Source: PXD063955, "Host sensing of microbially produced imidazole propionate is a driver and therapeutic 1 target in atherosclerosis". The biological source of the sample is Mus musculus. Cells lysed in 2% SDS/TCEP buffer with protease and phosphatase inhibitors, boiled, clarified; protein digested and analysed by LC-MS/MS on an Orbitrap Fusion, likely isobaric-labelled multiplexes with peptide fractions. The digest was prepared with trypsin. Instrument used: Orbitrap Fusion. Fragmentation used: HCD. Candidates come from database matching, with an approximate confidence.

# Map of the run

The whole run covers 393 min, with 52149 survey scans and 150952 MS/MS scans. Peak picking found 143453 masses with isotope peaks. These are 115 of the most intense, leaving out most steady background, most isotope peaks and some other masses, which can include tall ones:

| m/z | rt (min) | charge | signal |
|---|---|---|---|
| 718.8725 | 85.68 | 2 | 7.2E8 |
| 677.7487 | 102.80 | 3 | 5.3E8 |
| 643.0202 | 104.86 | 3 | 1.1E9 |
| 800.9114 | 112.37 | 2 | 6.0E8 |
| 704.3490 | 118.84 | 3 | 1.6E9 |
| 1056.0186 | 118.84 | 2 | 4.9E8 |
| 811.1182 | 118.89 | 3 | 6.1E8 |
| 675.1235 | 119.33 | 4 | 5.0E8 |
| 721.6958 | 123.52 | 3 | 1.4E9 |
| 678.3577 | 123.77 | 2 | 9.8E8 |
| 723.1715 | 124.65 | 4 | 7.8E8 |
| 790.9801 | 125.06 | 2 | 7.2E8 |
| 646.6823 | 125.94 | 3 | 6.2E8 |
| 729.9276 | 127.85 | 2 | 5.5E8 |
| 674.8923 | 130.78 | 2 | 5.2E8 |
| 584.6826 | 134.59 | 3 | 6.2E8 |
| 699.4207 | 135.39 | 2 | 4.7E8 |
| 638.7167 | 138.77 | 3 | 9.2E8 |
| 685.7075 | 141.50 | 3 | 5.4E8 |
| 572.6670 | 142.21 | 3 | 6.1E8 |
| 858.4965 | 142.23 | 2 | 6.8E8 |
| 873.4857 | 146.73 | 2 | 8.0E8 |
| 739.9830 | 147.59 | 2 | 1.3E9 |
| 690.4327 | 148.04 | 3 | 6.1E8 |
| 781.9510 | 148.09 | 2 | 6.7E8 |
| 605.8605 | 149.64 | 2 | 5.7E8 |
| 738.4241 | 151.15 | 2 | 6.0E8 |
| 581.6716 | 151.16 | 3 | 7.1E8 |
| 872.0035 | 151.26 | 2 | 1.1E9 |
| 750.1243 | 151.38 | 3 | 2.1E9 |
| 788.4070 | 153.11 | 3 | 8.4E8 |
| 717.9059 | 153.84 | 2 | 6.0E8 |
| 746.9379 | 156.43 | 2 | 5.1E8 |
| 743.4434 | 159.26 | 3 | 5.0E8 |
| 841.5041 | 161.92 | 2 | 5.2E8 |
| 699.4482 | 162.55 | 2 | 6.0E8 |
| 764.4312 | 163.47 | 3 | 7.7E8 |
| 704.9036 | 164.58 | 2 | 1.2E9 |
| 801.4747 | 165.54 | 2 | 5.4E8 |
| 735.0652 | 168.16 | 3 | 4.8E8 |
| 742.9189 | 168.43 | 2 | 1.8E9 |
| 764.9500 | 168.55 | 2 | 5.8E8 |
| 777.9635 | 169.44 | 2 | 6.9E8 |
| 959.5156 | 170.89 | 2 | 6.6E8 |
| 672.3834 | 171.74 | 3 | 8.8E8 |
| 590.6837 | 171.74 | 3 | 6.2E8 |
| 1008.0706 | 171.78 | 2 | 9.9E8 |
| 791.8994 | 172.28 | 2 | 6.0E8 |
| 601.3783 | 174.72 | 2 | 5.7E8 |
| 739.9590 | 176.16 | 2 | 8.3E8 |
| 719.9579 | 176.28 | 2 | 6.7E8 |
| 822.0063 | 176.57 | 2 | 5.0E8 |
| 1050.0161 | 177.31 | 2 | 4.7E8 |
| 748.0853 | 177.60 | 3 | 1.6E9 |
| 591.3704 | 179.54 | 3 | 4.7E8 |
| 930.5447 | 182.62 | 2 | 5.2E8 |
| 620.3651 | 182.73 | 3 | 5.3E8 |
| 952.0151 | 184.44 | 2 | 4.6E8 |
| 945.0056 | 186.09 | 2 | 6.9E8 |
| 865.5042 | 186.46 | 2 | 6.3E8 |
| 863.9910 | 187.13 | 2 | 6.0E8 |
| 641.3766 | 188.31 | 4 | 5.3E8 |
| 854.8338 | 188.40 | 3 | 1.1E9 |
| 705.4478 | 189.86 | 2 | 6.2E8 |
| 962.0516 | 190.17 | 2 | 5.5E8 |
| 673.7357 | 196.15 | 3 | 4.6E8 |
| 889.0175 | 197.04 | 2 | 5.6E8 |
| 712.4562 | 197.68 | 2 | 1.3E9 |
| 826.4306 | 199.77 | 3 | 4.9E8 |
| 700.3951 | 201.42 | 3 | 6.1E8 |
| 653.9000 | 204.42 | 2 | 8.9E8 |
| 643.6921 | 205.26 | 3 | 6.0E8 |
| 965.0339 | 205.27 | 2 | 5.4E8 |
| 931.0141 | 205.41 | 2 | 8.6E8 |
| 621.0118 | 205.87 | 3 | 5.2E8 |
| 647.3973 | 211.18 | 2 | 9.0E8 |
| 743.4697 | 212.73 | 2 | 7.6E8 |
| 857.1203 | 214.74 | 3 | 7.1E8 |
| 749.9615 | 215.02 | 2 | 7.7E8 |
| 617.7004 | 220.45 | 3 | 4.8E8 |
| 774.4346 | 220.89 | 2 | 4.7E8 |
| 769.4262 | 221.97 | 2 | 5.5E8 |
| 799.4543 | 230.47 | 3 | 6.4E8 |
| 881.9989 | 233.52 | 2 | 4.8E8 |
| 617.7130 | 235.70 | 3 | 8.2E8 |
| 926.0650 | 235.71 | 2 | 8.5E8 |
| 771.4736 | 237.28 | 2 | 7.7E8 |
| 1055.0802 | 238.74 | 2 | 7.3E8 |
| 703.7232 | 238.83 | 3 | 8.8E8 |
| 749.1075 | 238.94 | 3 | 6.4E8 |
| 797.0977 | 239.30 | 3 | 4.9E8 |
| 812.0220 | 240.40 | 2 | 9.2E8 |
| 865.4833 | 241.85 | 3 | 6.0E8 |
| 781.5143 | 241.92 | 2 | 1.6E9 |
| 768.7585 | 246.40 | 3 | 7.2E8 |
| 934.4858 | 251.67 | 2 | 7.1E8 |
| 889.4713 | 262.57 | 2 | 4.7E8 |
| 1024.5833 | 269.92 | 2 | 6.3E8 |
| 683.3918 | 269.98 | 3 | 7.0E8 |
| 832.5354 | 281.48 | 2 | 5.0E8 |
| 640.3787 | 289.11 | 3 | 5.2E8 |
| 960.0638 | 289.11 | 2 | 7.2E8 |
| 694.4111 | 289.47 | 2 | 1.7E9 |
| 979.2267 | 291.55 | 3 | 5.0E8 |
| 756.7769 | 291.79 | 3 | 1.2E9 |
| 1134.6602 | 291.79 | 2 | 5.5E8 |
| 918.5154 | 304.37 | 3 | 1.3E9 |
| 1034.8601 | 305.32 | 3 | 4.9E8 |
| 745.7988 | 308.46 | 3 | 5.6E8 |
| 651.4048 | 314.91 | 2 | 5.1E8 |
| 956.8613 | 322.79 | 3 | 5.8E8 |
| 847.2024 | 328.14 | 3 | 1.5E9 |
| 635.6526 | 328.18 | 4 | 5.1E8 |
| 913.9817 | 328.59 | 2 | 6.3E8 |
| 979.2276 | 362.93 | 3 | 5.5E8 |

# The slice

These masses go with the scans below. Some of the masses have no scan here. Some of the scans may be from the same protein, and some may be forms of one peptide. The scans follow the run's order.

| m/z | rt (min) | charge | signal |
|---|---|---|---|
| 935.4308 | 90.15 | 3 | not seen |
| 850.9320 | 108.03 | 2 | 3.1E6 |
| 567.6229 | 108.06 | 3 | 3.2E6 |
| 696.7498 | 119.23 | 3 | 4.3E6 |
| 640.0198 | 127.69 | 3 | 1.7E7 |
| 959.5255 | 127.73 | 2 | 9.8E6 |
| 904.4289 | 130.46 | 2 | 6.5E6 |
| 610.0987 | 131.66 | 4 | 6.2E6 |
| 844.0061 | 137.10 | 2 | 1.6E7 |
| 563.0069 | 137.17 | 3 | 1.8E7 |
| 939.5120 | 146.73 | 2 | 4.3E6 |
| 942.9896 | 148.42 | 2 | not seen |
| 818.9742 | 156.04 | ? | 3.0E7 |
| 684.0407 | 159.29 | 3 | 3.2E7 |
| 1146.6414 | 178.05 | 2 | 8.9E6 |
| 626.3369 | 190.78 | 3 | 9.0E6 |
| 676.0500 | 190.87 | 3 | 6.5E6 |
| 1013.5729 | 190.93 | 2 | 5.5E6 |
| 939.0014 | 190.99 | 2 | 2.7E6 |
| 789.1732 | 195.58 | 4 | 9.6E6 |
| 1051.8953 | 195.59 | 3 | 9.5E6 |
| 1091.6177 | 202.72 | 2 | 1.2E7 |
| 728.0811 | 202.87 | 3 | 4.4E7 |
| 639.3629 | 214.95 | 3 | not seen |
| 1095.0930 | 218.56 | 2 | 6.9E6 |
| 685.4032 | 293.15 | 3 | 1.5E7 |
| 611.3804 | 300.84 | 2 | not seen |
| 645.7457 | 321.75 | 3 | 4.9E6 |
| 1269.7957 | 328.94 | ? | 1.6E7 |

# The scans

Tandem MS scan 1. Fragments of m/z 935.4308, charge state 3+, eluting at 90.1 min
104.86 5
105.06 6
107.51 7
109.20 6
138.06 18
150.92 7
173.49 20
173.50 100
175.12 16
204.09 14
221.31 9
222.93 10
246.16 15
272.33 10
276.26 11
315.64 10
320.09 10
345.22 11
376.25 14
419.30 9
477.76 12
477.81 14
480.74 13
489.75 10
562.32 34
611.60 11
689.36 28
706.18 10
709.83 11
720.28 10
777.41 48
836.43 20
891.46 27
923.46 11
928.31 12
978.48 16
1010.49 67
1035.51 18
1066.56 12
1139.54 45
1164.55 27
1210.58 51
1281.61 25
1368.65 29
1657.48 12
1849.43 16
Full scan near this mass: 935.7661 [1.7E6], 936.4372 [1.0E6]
Proposed peptides:
#1 [TMTpro]-AADSQNSGEGNTSAAESSFSQEVAR	0.90
Matched peaks:
| m/z | ion |
|---|---|
| 175.12 | y1 |
| 246.16 | y2 |
| 345.22 | y3 |
| 376.25 | b1 |
| 419.30 | a2 |
| 562.32 | b3 |
| 689.36 | y6 |
| 777.41 | b5 |
| 836.43 | y7 |
| 891.46 | b6 |
| 923.46 | y8 |
| 978.48 | b7 |
| 1010.49 | y9 |
| 1035.51 | b8 |
| 1139.54 | y10 |
| 1164.55 | b9 |
| 1210.58 | y11 |
| 1281.61 | y12 |
| 1368.65 | y13 |

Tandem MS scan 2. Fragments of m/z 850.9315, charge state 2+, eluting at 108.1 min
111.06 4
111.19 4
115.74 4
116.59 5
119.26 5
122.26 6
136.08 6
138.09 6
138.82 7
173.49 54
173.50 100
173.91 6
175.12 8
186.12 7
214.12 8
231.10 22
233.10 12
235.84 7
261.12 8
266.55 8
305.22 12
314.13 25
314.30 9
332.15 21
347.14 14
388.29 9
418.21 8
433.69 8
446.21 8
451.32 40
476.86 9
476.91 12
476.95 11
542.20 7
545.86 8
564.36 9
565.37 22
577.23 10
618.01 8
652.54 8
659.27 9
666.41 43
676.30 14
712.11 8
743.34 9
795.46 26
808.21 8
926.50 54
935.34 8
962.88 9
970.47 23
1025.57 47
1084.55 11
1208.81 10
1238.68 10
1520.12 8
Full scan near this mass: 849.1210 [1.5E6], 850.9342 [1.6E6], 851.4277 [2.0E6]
Proposed peptides:
#1 TETMNVVMETNK[TMTpro]	0.99
Matched peaks:
| m/z | ion |
|---|---|
| 186.12 | int(NV-CO) |
| 214.12 | int(NV) |
| 231.10 | b2 |
| 233.10 | int(TM) |
| 305.22 | cleaved tag |
| 314.13 | b3-H2O |
| 332.15 | b3 |
| 347.14 | int(TMN) |
| 446.21 | int(TMNV) |
| 451.32 | y1 |
| 565.37 | y2 |
| 577.23 | b5 |
| 659.27 | b6-NH3 |
| 666.41 | y3 |
| 676.30 | b6 |
| 795.46 | y4 |
| 926.50 | y5 |
| 1025.57 | y6 |
| 1238.68 | y8 |

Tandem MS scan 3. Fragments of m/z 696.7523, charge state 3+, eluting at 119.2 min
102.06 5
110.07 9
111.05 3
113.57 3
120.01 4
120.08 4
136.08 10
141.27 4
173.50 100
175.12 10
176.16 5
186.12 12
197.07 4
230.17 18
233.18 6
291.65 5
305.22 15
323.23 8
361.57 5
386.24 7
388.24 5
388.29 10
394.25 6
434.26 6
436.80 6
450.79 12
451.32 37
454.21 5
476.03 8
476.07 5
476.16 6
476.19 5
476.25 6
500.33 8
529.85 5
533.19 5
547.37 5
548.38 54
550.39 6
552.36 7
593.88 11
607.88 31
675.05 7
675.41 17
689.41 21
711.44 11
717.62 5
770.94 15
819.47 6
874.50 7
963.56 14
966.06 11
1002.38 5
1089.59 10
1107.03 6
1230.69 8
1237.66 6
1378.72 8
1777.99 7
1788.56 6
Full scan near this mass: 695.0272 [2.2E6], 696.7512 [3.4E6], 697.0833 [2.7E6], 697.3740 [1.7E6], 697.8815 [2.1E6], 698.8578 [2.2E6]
Proposed peptides:
#1 [TMTpro]-K[TMTpro]YVSQYYPK[TMTpro]	0.99
Matched peaks:
| m/z | ion |
|---|---|
| 136.08 | immonium Y |
| 305.22 | cleaved tag |
| 450.79 | b2^2+ |
| 451.32 | y1 |
| 500.33 | b3^2+ |
| 548.38 | y2 |
| 607.88 | b5^2+ |
| 689.41 | b6^2+ |
| 711.44 | y3 |
| 770.94 | b7^2+ |
| 819.47 | b8^2+ |
| 874.50 | y4 |
| 1089.59 | y6 |

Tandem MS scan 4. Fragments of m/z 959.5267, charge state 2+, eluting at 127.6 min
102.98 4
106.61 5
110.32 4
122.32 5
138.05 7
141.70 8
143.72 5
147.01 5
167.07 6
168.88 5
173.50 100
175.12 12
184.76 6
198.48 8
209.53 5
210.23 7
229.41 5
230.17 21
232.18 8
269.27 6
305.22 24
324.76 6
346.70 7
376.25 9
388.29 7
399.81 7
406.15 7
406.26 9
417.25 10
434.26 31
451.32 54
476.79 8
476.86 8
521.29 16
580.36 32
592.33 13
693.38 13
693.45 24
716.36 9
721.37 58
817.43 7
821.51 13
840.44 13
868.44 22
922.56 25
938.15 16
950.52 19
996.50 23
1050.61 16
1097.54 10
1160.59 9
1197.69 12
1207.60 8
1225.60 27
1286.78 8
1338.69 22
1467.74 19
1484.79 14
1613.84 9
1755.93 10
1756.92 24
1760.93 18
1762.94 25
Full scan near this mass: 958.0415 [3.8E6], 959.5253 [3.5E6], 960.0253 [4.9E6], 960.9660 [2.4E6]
Proposed peptides:
#1 [TMTpro]-ESAEFQTQLEK[TMTpro]	0.99
Matched peaks:
| m/z | ion |
|---|---|
| 305.22 | cleaved tag |
| 406.26 | a1 |
| 434.26 | b1 |
| 451.32 | y1 |
| 521.29 | b2 |
| 580.36 | y2 |
| 592.33 | b3 |
| 693.45 | y3 |
| 721.37 | b4 |
| 821.51 | y4 |
| 840.44 | a5 |
| 868.44 | b5 |
| 922.56 | y5 |
| 950.52 | prec-H2O^2+ |
| 996.50 | b6 |
| 1050.61 | y6 |
| 1097.54 | b7 |
| 1197.69 | y7 |
| 1207.60 | b8-H2O |
| 1225.60 | b8 |
| 1338.69 | b9 |
| 1467.74 | b10 |
| 1484.79 | y10 |

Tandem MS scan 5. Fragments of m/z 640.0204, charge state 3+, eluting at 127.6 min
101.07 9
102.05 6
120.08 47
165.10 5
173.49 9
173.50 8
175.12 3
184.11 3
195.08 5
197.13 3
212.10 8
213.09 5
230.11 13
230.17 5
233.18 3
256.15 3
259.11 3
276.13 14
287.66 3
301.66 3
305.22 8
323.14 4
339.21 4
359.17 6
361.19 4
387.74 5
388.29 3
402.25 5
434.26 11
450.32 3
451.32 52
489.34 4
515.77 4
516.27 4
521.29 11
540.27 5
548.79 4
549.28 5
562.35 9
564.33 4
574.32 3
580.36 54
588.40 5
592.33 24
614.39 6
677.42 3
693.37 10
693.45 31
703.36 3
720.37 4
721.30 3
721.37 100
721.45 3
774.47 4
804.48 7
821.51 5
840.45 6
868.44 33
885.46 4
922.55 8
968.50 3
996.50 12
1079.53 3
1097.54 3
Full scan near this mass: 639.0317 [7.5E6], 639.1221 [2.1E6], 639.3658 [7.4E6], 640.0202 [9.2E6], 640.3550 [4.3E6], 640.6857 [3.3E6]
The same neutral mass as scan 4, in a different charge state and at about the same time. Shared peaks include that scan's b5, b6, b7, y1, y2, y3, y4 and y5.
Proposed peptides:
#1 [TMTpro]-ESAEFQTQLEK[TMTpro]	0.99
Matched peaks:
| m/z | ion |
|---|---|
| 101.07 | immonium Q |
| 102.05 | immonium E |
| 120.08 | immonium F |
| 212.10 | int(QT-H2O) |
| 230.11 | int(QT) |
| 276.13 | int(FQ) |
| 305.22 | cleaved tag |
| 402.25 | y4-H2O^2+ |
| 434.26 | b1 |
| 451.32 | y1 |
| 521.29 | b2 |
| 562.35 | y2-H2O |
| 564.33 | a3 |
| 574.32 | b3-H2O |
| 580.36 | y2 |
| 592.33 | b3 |
| 693.37 | a4 |
| 693.45 | y3 |
| 703.36 | b4-H2O |
| 721.37 | b4 |
| 804.48 | y4-NH3 |
| 821.51 | y4 |
| 840.45 | a5 |
| 868.44 | b5 |
| 922.55 | y5 |
| 968.50 | a6 |
| 996.50 | b6 |
| 1079.53 | b7-H2O |
| 1097.54 | b7 |

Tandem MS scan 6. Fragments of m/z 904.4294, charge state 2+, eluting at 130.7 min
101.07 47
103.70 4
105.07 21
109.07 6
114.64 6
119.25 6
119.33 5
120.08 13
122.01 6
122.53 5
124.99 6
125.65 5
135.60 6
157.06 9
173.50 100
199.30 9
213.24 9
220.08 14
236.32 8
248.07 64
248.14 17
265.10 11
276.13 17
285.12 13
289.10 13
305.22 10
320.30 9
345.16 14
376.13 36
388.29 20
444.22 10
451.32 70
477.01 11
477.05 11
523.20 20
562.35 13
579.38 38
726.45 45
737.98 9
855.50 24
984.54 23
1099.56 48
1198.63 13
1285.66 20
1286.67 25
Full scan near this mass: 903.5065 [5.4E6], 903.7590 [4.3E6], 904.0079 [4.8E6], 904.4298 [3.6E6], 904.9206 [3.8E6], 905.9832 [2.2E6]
Proposed peptides:
#1 SC[Carbamidomethyl]QFSVDEEFQK[TMTpro]	0.99
Matched peaks:
| m/z | ion |
|---|---|
| 101.07 | immonium Q |
| 120.08 | immonium F |
| 220.08 | a2 |
| 248.07 | b2 |
| 248.14 | int(QF-CO) |
| 276.13 | int(QF) |
| 289.10 | int(C[Carbamidomethyl]Q) |
| 305.22 | cleaved tag |
| 376.13 | b3 |
| 451.32 | y1 |
| 523.20 | b4 |
| 562.35 | y2-NH3 |
| 579.38 | y2 |
| 726.45 | y3 |
| 855.50 | y4 |
| 984.54 | y5 |
| 1099.56 | y6 |
| 1198.63 | y7 |
| 1285.66 | y8 |
| 1286.67 | y8 iso1 |

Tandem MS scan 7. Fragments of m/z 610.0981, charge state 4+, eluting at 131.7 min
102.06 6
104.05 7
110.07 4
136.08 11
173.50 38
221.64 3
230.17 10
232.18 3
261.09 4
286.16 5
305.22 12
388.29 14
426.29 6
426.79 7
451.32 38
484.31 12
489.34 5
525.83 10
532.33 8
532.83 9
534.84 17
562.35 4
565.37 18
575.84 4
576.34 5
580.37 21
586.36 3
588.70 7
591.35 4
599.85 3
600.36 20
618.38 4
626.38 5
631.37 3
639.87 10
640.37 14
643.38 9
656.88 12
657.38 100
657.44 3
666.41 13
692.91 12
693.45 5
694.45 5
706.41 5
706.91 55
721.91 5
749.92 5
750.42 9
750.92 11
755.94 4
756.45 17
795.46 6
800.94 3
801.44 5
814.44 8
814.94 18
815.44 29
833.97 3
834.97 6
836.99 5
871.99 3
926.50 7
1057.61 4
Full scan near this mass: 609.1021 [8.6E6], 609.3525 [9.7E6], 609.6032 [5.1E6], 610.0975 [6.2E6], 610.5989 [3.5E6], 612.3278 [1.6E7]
Against scan 2, this peptide measures about 736.51 Da heavier. Shared peaks include that scan's y1, y2, y3, y4 and y5.
Proposed peptides:
#1 [TMTpro]-K[TMTpro]TETMNVVMETNK[TMTpro]	0.99
Matched peaks:
| m/z | ion |
|---|---|
| 102.06 | immonium E |
| 104.05 | immonium M |
| 261.09 | int(ME) |
| 305.22 | cleaved tag |
| 451.32 | y1 |
| 484.31 | b3^2+ |
| 525.83 | b4-H2O^2+ |
| 534.84 | b4^2+ |
| 565.37 | y2 |
| 591.35 | b5-H2O^2+ |
| 600.36 | b5^2+ |
| 657.38 | b6^2+ |
| 666.41 | y3 |
| 706.91 | b7^2+ |
| 756.45 | b8^2+ |
| 795.46 | y4 |
| 926.50 | y5 |

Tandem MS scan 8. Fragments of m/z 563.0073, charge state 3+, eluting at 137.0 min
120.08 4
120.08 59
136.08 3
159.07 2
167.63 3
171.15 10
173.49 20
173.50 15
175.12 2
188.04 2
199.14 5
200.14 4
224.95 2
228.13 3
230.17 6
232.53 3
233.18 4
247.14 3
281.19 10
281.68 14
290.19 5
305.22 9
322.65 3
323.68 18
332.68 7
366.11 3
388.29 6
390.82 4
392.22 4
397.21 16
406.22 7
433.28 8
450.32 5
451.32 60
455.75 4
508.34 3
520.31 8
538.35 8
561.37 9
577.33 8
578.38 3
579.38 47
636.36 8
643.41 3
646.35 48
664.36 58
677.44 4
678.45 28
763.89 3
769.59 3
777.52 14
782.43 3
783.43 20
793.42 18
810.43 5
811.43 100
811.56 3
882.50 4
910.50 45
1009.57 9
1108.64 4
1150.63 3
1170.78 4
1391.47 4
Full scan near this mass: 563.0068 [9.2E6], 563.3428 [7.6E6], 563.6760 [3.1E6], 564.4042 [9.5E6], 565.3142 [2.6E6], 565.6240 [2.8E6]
Proposed peptides:
#1 [TMTpro]-GASGSFVVVQK[TMTpro]	0.99
Matched peaks:
| m/z | ion |
|---|---|
| 120.08 | immonium F |
| 171.15 | int(VV-CO) |
| 199.14 | int(VV) |
| 200.14 | int(VQ-CO) |
| 228.13 | int(VQ) |
| 247.14 | int(FV) |
| 281.68 | y2-NH3^2+ |
| 290.19 | y2^2+ |
| 305.22 | cleaved tag |
| 433.28 | b2 |
| 451.32 | y1 |
| 520.31 | b3 |
| 561.37 | y2-H2O |
| 577.33 | b4 |
| 579.38 | y2 |
| 636.36 | a5 |
| 646.35 | b5-H2O |
| 664.36 | b5 |
| 678.45 | y3 |
| 777.52 | y4 |
| 783.43 | a6 |
| 793.42 | b6-H2O |
| 811.43 | b6 |
| 882.50 | a7 |
| 910.50 | b7 |
| 1009.57 | b8 |
| 1108.64 | b9 |

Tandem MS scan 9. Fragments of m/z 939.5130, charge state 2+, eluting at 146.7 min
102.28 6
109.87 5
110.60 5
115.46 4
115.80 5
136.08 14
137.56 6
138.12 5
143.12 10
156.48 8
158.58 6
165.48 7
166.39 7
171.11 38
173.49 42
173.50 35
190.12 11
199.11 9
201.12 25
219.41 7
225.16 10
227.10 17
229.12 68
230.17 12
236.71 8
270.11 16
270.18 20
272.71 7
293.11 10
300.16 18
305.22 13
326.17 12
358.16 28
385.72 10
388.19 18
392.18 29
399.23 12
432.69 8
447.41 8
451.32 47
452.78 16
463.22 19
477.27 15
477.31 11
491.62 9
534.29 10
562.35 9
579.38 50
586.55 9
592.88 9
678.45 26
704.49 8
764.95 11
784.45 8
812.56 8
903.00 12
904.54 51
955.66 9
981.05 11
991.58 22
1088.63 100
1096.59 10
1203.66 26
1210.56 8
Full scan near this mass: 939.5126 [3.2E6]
Proposed peptides:
#1 VAVEYLDPSPEVQK[TMTpro]	0.99
Matched peaks:
| m/z | ion |
|---|---|
| 136.08 | immonium Y |
| 143.12 | a2 |
| 171.11 | b2 |
| 270.18 | b3 |
| 300.16 | int(AVE) |
| 305.22 | cleaved tag |
| 326.17 | int(LDP) |
| 392.18 | int(VEY) |
| 399.23 | b4 |
| 451.32 | y1 |
| 463.22 | int(AVEY) |
| 562.35 | y2-NH3 |
| 579.38 | y2 |
| 678.45 | y3 |
| 904.54 | y5 |
| 991.58 | y6 |
| 1088.63 | y7 |
| 1203.66 | y8 |

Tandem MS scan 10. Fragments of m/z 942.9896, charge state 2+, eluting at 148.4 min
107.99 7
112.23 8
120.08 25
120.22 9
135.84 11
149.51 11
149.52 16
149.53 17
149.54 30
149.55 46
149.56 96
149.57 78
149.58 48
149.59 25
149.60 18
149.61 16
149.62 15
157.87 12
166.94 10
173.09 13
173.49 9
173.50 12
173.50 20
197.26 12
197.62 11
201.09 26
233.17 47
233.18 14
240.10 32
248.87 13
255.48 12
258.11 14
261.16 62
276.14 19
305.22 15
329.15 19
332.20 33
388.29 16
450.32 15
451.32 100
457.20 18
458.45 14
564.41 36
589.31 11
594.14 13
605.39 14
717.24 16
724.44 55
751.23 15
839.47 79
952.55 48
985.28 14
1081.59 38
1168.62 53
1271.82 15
Proposed peptides:
#1 FLAEQQSEIDC[Carbamidomethyl]LK[TMTpro]	0.99
Matched peaks:
| m/z | ion |
|---|---|
| 120.08 | immonium F |
| 173.09 | int(AE-CO) |
| 201.09 | int(AE) |
| 233.17 | a2 |
| 240.10 | int(EQ-H2O) |
| 258.11 | int(EQ) |
| 261.16 | b2 |
| 305.22 | cleaved tag |
| 329.15 | int(AEQ) |
| 332.20 | b3 |
| 451.32 | y1 |
| 457.20 | int(AEQQ) |
| 564.41 | y2 |
| 589.31 | b5 |
| 724.44 | y3 |
| 839.47 | y4 |
| 952.55 | y5 |
| 1081.59 | y6 |
| 1168.62 | y7 |

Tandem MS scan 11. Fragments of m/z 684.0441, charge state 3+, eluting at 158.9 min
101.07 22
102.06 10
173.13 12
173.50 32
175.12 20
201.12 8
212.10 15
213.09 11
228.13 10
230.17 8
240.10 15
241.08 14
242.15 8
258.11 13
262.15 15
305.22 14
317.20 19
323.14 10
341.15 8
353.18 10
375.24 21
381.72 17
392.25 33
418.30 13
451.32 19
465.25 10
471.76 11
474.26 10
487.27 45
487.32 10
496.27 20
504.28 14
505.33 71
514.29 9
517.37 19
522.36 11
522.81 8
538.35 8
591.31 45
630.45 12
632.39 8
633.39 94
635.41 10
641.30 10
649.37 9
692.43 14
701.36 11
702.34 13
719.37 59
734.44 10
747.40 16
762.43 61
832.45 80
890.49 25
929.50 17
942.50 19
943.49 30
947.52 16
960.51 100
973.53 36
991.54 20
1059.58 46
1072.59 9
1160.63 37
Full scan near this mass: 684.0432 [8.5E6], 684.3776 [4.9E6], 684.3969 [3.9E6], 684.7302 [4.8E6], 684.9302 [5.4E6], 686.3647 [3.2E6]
Proposed peptides:
#1 [TMTpro]-SLQEQTVQLQSELSR	0.99
Matched peaks:
| m/z | ion |
|---|---|
| 101.07 | immonium Q |
| 102.06 | immonium E |
| 173.13 | int(TV-CO) |
| 175.12 | y1 |
| 201.12 | int(TV) |
| 228.13 | int(VQ) |
| 240.10 | int(QE-H2O) |
| 242.15 | int(LQ) |
| 258.11 | int(QE) |
| 262.15 | y2 |
| 305.22 | cleaved tag |
| 375.24 | y3 |
| 392.25 | b1 |
| 471.76 | y8-H2O^2+ |
| 487.32 | b2-H2O |
| 504.28 | y4 |
| 505.33 | b2 |
| 591.31 | y5 |
| 633.39 | b3 |
| 701.36 | y6-H2O |
| 702.34 | y6-NH3 |
| 719.37 | y6 |
| 734.44 | a4 |
| 762.43 | b4 |
| 832.45 | y7 |
| 890.49 | b5 |
| 942.50 | y8-H2O |
| 943.49 | y8-NH3 |
| 960.51 | y8 |
| 973.53 | b6-H2O |
| 991.54 | b6 |
| 1059.58 | y9 |
| 1072.59 | b7-H2O |
| 1160.63 | y10 |

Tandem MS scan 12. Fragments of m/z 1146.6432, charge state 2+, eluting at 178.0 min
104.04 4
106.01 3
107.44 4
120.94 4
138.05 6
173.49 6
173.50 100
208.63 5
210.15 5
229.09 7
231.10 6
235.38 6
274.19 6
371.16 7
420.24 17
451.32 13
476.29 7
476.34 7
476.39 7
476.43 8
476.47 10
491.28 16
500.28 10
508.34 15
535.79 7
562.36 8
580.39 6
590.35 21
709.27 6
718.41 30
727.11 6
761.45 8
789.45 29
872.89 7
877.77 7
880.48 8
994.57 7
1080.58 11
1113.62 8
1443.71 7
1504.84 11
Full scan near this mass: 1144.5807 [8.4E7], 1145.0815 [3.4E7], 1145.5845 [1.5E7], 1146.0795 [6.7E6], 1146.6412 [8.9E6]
Proposed peptides:
#1 [TMTpro]-DAVQAPLNVSLNEEGK[TMTpro]	0.99
Matched peaks:
| m/z | ion |
|---|---|
| 420.24 | b1 |
| 451.32 | y1 |
| 491.28 | b2 |
| 508.34 | y2 |
| 562.36 | a3 |
| 590.35 | b3 |
| 718.41 | b4 |
| 761.45 | a5 |
| 789.45 | b5 |
| 880.48 | y5 |
| 1080.58 | y7 |
| 1113.62 | b8 |

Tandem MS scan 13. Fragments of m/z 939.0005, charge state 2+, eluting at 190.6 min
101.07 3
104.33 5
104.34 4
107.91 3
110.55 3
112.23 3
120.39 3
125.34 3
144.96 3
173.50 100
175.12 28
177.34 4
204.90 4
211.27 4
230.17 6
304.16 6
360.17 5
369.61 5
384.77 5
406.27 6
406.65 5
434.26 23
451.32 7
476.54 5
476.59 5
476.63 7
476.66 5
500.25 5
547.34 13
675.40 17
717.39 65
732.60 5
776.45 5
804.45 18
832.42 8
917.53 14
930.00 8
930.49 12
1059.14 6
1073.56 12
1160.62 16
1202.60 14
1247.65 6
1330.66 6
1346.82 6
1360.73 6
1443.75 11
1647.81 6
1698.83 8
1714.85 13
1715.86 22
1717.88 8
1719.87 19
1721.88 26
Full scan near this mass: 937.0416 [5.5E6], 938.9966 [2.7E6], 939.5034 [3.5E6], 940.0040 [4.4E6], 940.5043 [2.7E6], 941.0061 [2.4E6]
Proposed peptides:
#1 [TMTpro]-ELQELQDSLNVER	0.99
Matched peaks:
| m/z | ion |
|---|---|
| 101.07 | immonium Q |
| 175.12 | y1 |
| 304.16 | y2 |
| 406.27 | a1 |
| 434.26 | b1 |
| 500.25 | y4-NH3 |
| 547.34 | b2 |
| 675.40 | b3 |
| 717.39 | y6 |
| 776.45 | a4 |
| 804.45 | b4 |
| 832.42 | y7 |
| 917.53 | b5 |
| 930.00 | prec-H2O^2+ |
| 930.49 | prec-NH3^2+ |
| 1073.56 | y9 |
| 1160.62 | b7 |
| 1202.60 | y10 |
| 1247.65 | b8 |
| 1330.66 | y11 |
| 1360.73 | b9 |
| 1443.75 | y12 |

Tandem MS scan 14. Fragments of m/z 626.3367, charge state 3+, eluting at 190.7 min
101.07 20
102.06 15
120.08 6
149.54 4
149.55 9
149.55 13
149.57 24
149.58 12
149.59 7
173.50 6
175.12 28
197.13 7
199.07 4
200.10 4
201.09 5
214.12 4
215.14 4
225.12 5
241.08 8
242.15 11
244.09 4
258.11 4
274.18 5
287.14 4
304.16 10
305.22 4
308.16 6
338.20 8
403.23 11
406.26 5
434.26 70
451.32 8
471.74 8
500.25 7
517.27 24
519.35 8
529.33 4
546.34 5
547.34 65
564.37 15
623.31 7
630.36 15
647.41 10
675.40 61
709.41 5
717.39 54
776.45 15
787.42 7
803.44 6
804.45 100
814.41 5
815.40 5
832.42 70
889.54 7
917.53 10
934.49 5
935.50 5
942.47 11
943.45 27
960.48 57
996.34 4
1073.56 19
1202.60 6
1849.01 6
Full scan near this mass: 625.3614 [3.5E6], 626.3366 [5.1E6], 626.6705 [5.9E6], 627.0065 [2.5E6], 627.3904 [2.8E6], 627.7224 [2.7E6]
Same neutral mass as scan 13, at another charge and at about the same time. Recurring here: that scan's b4, b5, y1, y2, y6, y7, y9 and y10.
Proposed peptides:
#1 [TMTpro]-ELQELQDSLNVER	0.99
Matched peaks:
| m/z | ion |
|---|---|
| 101.07 | immonium Q |
| 102.06 | immonium E |
| 175.12 | y1 |
| 214.12 | int(NV) |
| 242.15 | int(LQ) |
| 244.09 | int(QD) |
| 258.11 | int(QE) |
| 287.14 | y2-NH3 |
| 304.16 | y2 |
| 305.22 | cleaved tag |
| 403.23 | y3 |
| 406.26 | a1 |
| 434.26 | b1 |
| 471.74 | y8-H2O^2+ |
| 500.25 | y4-NH3 |
| 517.27 | y4 |
| 519.35 | a2 |
| 529.33 | b2-H2O |
| 547.34 | b2 |
| 630.36 | y5 |
| 647.41 | a3 |
| 675.40 | b3 |
| 717.39 | y6 |
| 776.45 | a4 |
| 787.42 | b4-NH3 |
| 804.45 | b4 |
| 814.41 | y7-H2O |
| 815.40 | y7-NH3 |
| 832.42 | y7 |
| 917.53 | b5 |
| 942.47 | y8-H2O |
| 943.45 | y8-NH3 |
| 960.48 | y8 |
| 1073.56 | y9 |
| 1202.60 | y10 |

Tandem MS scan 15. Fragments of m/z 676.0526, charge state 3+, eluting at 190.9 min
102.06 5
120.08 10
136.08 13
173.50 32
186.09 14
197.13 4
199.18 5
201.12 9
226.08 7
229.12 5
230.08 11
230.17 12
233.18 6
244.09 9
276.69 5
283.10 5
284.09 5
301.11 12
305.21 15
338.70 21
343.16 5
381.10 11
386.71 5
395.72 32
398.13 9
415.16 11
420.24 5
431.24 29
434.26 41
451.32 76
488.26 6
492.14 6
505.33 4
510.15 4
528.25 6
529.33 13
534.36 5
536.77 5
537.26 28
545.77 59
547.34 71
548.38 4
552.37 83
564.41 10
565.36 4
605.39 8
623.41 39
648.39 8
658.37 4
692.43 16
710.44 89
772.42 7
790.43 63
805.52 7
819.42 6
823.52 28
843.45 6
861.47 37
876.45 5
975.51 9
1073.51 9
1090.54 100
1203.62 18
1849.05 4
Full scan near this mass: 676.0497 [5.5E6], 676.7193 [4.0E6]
Proposed peptides:
#1 [TMTpro]-ELENANDLLSATK[TMTpro]	0.99
Matched peaks:
| m/z | ion |
|---|---|
| 102.06 | immonium E |
| 186.09 | int(NA) |
| 201.12 | int(LS) |
| 226.08 | int(EN-H2O) |
| 229.12 | int(DL) |
| 230.08 | int(ND) |
| 244.09 | int(EN) |
| 276.69 | y2^2+ |
| 301.11 | int(AND) |
| 305.21 | cleaved tag |
| 343.16 | int(NDL) |
| 415.16 | int(NAND) |
| 434.26 | b1 |
| 451.32 | y1 |
| 529.33 | b2-H2O |
| 534.36 | y2-H2O |
| 547.34 | b2 |
| 552.37 | y2 |
| 605.39 | y3-H2O |
| 623.41 | y3 |
| 648.39 | a3 |
| 658.37 | b3-H2O |
| 692.43 | y4-H2O |
| 710.44 | y4 |
| 772.42 | b4-H2O |
| 790.43 | b4 |
| 805.52 | y5-H2O |
| 823.52 | y5 |
| 843.45 | b5-H2O |
| 861.47 | b5 |
| 975.51 | b6 |
| 1073.51 | b7-NH3 |
| 1090.54 | b7 |
| 1203.62 | b8 |

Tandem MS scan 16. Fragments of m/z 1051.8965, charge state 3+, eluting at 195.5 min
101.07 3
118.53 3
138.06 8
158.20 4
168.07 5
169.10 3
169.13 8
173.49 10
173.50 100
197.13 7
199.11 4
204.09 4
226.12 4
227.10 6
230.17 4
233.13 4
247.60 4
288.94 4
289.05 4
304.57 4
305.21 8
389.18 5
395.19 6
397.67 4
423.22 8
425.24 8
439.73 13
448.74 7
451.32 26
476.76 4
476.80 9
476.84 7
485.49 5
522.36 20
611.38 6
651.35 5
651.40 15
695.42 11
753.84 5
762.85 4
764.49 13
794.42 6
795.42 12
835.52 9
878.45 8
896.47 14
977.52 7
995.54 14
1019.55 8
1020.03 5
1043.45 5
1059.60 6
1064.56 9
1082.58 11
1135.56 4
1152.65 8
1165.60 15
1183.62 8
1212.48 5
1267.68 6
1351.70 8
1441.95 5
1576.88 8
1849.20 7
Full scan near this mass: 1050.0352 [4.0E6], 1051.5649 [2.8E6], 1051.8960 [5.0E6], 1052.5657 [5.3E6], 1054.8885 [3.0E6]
Proposed peptides:
#1 [TMTpro]-SSTSQTVSTPAPEPVIDSTEAIEAK[TMTpro]	0.99
Matched peaks:
| m/z | ion |
|---|---|
| 101.07 | immonium Q |
| 305.21 | cleaved tag |
| 395.19 | int(PAPE) |
| 423.22 | int(PEPV) |
| 425.24 | int(PVID) |
| 451.32 | y1 |
| 522.36 | y2 |
| 651.40 | y3 |
| 764.49 | y4 |
| 795.42 | b5 |
| 835.52 | y5 |
| 878.45 | b6-H2O |
| 896.47 | b6 |
| 977.52 | b7-H2O |
| 995.54 | b7 |
| 1064.56 | b8-H2O |
| 1082.58 | b8 |
| 1152.65 | y8 |
| 1165.60 | b9-H2O |
| 1183.62 | b9 |
| 1267.68 | y9 |
| 1351.70 | b11 |
| 1576.88 | y12 |

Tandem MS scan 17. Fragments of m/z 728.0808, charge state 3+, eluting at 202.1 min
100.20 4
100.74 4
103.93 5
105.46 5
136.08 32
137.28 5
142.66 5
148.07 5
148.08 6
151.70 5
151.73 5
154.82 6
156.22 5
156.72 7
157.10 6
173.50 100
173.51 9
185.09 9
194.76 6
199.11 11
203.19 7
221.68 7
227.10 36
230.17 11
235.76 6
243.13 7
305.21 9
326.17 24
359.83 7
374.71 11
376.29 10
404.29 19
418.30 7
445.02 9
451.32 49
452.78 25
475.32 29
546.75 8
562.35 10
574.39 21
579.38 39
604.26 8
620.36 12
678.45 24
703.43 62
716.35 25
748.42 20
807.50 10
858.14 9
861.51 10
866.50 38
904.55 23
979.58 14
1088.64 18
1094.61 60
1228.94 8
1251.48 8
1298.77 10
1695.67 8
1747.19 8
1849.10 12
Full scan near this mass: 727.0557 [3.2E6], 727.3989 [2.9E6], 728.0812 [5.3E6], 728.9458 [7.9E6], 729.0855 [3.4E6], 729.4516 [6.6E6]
Relative to scan 9, the neutral mass is about 304.21 Da heavier. The peaks in common include scan 9's y1, y2, y3, y5 and y7. Moved by the same mass: scan 9's b2 to 475.32, b3 to 574.39, b4 to 703.43.
Proposed peptides:
#1 [TMTpro]-VAVEYLDPSPEVQK[TMTpro]	0.99
Matched peaks:
| m/z | ion |
|---|---|
| 136.08 | immonium Y |
| 157.10 | int(PS-CO) |
| 185.09 | int(PS) |
| 199.11 | int(PE-CO) |
| 227.10 | int(PE) |
| 305.21 | cleaved tag |
| 326.17 | int(LDP) |
| 376.29 | a1 |
| 404.29 | b1 |
| 451.32 | y1 |
| 452.78 | y5^2+ |
| 475.32 | b2 |
| 562.35 | y2-NH3 |
| 574.39 | b3 |
| 579.38 | y2 |
| 678.45 | y3 |
| 703.43 | b4 |
| 807.50 | y4 |
| 866.50 | b5 |
| 904.55 | y5 |
| 979.58 | b6 |
| 1088.64 | y7 |
| 1094.61 | b7 |

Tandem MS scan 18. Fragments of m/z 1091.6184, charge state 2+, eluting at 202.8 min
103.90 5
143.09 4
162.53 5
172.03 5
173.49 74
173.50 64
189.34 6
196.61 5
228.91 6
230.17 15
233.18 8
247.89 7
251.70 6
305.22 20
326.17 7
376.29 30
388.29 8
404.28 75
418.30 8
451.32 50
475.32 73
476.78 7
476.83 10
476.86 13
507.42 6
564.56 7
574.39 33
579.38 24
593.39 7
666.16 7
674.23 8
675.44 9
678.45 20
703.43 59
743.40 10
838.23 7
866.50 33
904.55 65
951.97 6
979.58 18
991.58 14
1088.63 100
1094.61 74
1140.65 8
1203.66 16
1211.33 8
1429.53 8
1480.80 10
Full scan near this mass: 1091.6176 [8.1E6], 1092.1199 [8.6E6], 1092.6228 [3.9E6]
The same neutral mass as scan 17, at another charge. Recurring here: that scan's b5, b6, b7, y1, y2, y3, y5 and y7.
Proposed peptides:
#1 [TMTpro]-VAVEYLDPSPEVQK[TMTpro]	0.99
Matched peaks:
| m/z | ion |
|---|---|
| 305.22 | cleaved tag |
| 326.17 | int(LDP) |
| 376.29 | a1 |
| 404.28 | b1 |
| 451.32 | y1 |
| 475.32 | b2 |
| 574.39 | b3 |
| 579.38 | y2 |
| 675.44 | a4 |
| 678.45 | y3 |
| 703.43 | b4 |
| 866.50 | b5 |
| 904.55 | y5 |
| 979.58 | b6 |
| 991.58 | y6 |
| 1088.63 | y7 |
| 1094.61 | b7 |
| 1203.66 | y8 |

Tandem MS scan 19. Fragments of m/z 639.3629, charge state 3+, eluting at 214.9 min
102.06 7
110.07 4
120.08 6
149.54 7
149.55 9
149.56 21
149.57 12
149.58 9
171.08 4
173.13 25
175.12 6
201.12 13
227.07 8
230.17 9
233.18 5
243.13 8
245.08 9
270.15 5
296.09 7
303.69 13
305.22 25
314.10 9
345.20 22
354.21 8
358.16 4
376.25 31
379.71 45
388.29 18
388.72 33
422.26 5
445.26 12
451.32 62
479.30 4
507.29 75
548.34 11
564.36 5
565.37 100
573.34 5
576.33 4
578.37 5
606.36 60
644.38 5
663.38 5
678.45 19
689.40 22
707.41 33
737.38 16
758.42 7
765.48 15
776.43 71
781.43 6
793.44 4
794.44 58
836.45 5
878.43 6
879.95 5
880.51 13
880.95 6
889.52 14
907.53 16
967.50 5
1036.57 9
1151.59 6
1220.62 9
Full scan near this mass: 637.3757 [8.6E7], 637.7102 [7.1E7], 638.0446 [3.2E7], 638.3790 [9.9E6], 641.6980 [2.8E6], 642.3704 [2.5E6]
Proposed peptides:
#1 [TMTpro]-AMVTSLEDSLNK[TMTpro]	0.99
Matched peaks:
| m/z | ion |
|---|---|
| 102.06 | immonium E |
| 173.13 | int(VT-CO) |
| 201.12 | int(VT) |
| 227.07 | int(ED-H2O) |
| 243.13 | int(LE) |
| 245.08 | int(ED) |
| 305.22 | cleaved tag |
| 358.16 | int(LED) |
| 376.25 | b1 |
| 451.32 | y1 |
| 479.30 | a2 |
| 507.29 | b2 |
| 548.34 | y2-NH3 |
| 565.37 | y2 |
| 578.37 | a3 |
| 606.36 | b3 |
| 678.45 | y3 |
| 689.40 | b4-H2O |
| 707.41 | b4 |
| 765.48 | y4 |
| 776.43 | b5-H2O |
| 794.44 | b5 |
| 880.51 | y5 |
| 889.52 | b6-H2O |
| 907.53 | b6 |
| 1036.57 | b7 |
| 1151.59 | b8 |
| 1220.62 | b9-H2O |

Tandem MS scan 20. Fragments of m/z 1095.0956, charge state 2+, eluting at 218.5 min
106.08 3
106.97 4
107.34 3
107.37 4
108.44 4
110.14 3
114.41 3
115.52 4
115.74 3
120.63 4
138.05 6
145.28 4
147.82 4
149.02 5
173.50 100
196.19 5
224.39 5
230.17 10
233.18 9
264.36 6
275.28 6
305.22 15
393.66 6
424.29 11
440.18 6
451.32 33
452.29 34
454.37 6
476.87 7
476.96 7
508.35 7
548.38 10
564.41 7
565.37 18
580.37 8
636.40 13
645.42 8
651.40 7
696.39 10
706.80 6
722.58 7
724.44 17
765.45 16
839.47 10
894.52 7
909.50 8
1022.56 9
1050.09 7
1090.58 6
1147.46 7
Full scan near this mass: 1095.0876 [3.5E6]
Against scan 10, the neutral mass is about 304.21 Da heavier. Recurring here: that scan's y1, y2, y3 and y4. Shifted by that mass: scan 10's b2 to 565.37, b3 to 636.40.
Proposed peptides:
#1 [TMTpro]-FLAEQQSEIDC[Carbamidomethyl]LK[TMTpro]	0.99
Matched peaks:
| m/z | ion |
|---|---|
| 305.22 | cleaved tag |
| 424.29 | a1 |
| 451.32 | y1 |
| 452.29 | b1 |
| 564.41 | y2 |
| 565.37 | b2 |
| 636.40 | b3 |
| 724.44 | y3 |
| 765.45 | b4 |
| 839.47 | y4 |

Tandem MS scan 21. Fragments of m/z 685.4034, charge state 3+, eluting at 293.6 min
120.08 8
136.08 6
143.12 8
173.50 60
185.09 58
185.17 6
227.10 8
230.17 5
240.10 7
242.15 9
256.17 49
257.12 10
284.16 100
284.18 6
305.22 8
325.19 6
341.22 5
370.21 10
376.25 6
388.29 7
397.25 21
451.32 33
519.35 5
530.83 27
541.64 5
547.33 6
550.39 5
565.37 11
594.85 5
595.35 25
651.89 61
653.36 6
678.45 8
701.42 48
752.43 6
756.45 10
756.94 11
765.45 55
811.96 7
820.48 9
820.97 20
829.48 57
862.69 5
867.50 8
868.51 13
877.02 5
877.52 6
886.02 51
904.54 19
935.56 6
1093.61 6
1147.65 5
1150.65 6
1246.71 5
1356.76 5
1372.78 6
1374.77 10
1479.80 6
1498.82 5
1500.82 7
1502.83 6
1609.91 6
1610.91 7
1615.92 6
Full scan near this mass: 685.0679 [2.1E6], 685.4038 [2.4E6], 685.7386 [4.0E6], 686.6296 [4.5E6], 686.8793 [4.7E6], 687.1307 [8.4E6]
Proposed peptides:
#1 [Acetyl]-AAVLQQVLERPELNK[TMTpro]	0.99
Matched peaks:
| m/z | ion |
|---|---|
| 185.09 | b2 |
| 227.10 | int(PE) |
| 242.15 | int(LQ) |
| 256.17 | a3 |
| 257.12 | int(QQ) |
| 284.16 | b3 |
| 305.22 | cleaved tag |
| 341.22 | int(VLQ) |
| 370.21 | int(LQQ) |
| 397.25 | b4 |
| 451.32 | y1 |
| 530.83 | y6^2+ |
| 565.37 | y2 |
| 595.35 | y7^2+ |
| 651.89 | y8^2+ |
| 653.36 | b6 |
| 678.45 | y3 |
| 701.42 | y9^2+ |
| 752.43 | b7 |
| 756.45 | y10-H2O^2+ |
| 756.94 | y10-NH3^2+ |
| 765.45 | y10^2+ |
| 820.48 | y11-H2O^2+ |
| 820.97 | y11-NH3^2+ |
| 829.48 | y11^2+ |
| 877.02 | y12-H2O^2+ |
| 877.52 | y12-NH3^2+ |
| 886.02 | y12^2+ |
| 904.54 | y5 |
| 935.56 | y13^2+ |
| 1150.65 | b10 |

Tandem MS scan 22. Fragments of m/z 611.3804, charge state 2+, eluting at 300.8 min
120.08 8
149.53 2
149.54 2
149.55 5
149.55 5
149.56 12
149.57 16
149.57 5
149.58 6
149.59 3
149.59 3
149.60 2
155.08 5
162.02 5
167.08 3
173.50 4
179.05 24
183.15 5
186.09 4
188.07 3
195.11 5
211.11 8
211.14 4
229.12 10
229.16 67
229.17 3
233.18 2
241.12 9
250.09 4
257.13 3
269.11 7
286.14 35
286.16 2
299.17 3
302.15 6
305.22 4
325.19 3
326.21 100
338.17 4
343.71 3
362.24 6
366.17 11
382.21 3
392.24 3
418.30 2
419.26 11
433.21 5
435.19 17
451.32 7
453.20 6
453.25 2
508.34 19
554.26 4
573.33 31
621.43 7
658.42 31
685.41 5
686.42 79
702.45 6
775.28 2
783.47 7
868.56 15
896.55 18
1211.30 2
Proposed peptides:
#1 [TMTpro]-GGPGLPLPPL	0.99
Matched peaks:
| m/z | ion |
|---|---|
| 155.08 | int(GP) |
| 195.11 | int(PP) |
| 211.14 | y2-H2O |
| 229.16 | y2 |
| 305.22 | cleaved tag |
| 325.19 | int(GPGL) |
| 326.21 | y3 |
| 362.24 | b1 |
| 419.26 | b2 |
| 573.33 | b4 |
| 658.42 | a5 |
| 686.42 | b5 |
| 783.47 | b6 |
| 868.56 | a7 |
| 896.55 | b7 |

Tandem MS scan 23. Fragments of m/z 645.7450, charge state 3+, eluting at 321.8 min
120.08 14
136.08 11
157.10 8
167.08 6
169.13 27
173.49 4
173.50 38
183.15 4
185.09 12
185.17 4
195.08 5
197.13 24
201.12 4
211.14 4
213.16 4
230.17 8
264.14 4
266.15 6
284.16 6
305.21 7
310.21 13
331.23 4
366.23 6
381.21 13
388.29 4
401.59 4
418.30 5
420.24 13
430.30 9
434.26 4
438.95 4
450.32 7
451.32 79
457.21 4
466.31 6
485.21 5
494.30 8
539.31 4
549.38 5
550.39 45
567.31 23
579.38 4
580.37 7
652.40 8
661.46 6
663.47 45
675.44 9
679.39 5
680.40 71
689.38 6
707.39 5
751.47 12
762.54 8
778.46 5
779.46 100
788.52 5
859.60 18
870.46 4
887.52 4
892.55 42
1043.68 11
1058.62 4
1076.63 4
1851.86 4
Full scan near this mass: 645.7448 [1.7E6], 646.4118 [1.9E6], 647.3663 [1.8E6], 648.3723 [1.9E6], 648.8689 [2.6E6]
Proposed peptides:
#1 [TMTpro]-DFLVIPSPVLVK[TMTpro]	0.99
Matched peaks:
| m/z | ion |
|---|---|
| 120.08 | immonium F |
| 157.10 | int(PS-CO) |
| 167.08 | int(PS-H2O) |
| 169.13 | int(PV-CO) |
| 183.15 | int(IP-CO) |
| 185.09 | int(PS) |
| 185.17 | int(LV-CO) |
| 197.13 | int(PV) |
| 211.14 | int(IP) |
| 213.16 | int(LV) |
| 266.15 | int(SPV-H2O) |
| 284.16 | int(SPV) |
| 305.21 | cleaved tag |
| 310.21 | int(VIP) |
| 381.21 | int(PSPV) |
| 420.24 | b1 |
| 430.30 | y5^2+ |
| 451.32 | y1 |
| 494.30 | int(PSPVL) |
| 539.31 | a2 |
| 550.39 | y2 |
| 567.31 | b2 |
| 652.40 | a3 |
| 663.47 | y3 |
| 680.40 | b3 |
| 751.47 | a4 |
| 762.54 | y4 |
| 779.46 | b4 |
| 859.60 | y5 |
| 892.55 | b5 |
| 1043.68 | y7 |
| 1058.62 | b7-H2O |
| 1076.63 | b7 |

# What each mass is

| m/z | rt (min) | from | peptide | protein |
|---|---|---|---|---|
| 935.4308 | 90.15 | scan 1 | [TMTpro]-AADSQNSGEGNTSAAESSFSQEVAR | Tpr |
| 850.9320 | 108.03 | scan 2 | TETMNVVMETNK[TMTpro] | Tpr |
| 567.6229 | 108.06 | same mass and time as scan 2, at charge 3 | TETMNVVMETNK[TMTpro] | Tpr |
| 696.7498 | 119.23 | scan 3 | [TMTpro]-K[TMTpro]YVSQYYPK[TMTpro] | Hp1bp3 |
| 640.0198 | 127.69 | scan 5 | [TMTpro]-ESAEFQTQLEK[TMTpro] | Tpr |
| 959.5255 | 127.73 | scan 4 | [TMTpro]-ESAEFQTQLEK[TMTpro] | Tpr |
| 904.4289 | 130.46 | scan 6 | SC[Carbamidomethyl]QFSVDEEFQK[TMTpro] | Gtf2e2 |
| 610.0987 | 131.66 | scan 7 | [TMTpro]-K[TMTpro]TETMNVVMETNK[TMTpro] | Tpr |
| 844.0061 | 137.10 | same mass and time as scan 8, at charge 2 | [TMTpro]-GASGSFVVVQK[TMTpro] | Hp1bp3 |
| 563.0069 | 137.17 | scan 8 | [TMTpro]-GASGSFVVVQK[TMTpro] | Hp1bp3 |
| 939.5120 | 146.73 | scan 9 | VAVEYLDPSPEVQK[TMTpro] | Bub3 |
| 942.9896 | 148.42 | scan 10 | FLAEQQSEIDC[Carbamidomethyl]LK[TMTpro] | Tpr |
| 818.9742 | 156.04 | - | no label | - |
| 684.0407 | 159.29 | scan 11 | [TMTpro]-SLQEQTVQLQSELSR | Tpr |
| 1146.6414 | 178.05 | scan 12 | [TMTpro]-DAVQAPLNVSLNEEGK[TMTpro] | Tpr |
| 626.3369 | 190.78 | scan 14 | [TMTpro]-ELQELQDSLNVER | Tpr |
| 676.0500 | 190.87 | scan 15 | [TMTpro]-ELENANDLLSATK[TMTpro] | Tpr |
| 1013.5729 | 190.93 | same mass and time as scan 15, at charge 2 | [TMTpro]-ELENANDLLSATK[TMTpro] | Tpr |
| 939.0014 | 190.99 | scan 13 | [TMTpro]-ELQELQDSLNVER | Tpr |
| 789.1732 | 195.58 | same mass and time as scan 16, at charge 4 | [TMTpro]-SSTSQTVSTPAPEPVIDSTEAIEAK[TMTpro] | Tpr |
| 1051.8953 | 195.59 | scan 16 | [TMTpro]-SSTSQTVSTPAPEPVIDSTEAIEAK[TMTpro] | Tpr |
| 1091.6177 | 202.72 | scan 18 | [TMTpro]-VAVEYLDPSPEVQK[TMTpro] | Bub3 |
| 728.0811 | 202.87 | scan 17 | [TMTpro]-VAVEYLDPSPEVQK[TMTpro] | Bub3 |
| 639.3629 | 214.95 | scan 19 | [TMTpro]-AMVTSLEDSLNK[TMTpro] | Tpr |
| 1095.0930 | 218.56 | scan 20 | [TMTpro]-FLAEQQSEIDC[Carbamidomethyl]LK[TMTpro] | Tpr |
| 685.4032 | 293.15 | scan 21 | [Acetyl]-AAVLQQVLERPELNK[TMTpro] | Tpr |
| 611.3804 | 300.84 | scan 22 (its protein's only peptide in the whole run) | [TMTpro]-GGPGLPLPPL | Scaf1 (rests on one peptide) |
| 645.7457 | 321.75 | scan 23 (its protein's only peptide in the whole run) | [TMTpro]-DFLVIPSPVLVK[TMTpro] | Pi4ka (rests on one peptide) |
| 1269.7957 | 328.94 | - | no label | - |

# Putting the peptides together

- Scans 1, 2, 4, 5, 7, 10, 11, 12, 13, 14, 15, 16, 19, 20 and 21: 12 peptides of Nucleoprotein TPR (Tpr, F6ZDS4). These scans cover residues 76-90, 102-114, 426-438, 719-743, 1041-1052, 1070-1080, 1250-1265, 1308-1320, 1339-1351, 1587-1601 and 2099-2123 of its 2431 residues.
- Scans 3 and 8: 2 peptides of Heterochromatin protein 1-binding protein 3 (Hp1bp3, Q3TEA8). These scans cover residues 225-235 and 283-291 of its 554 residues.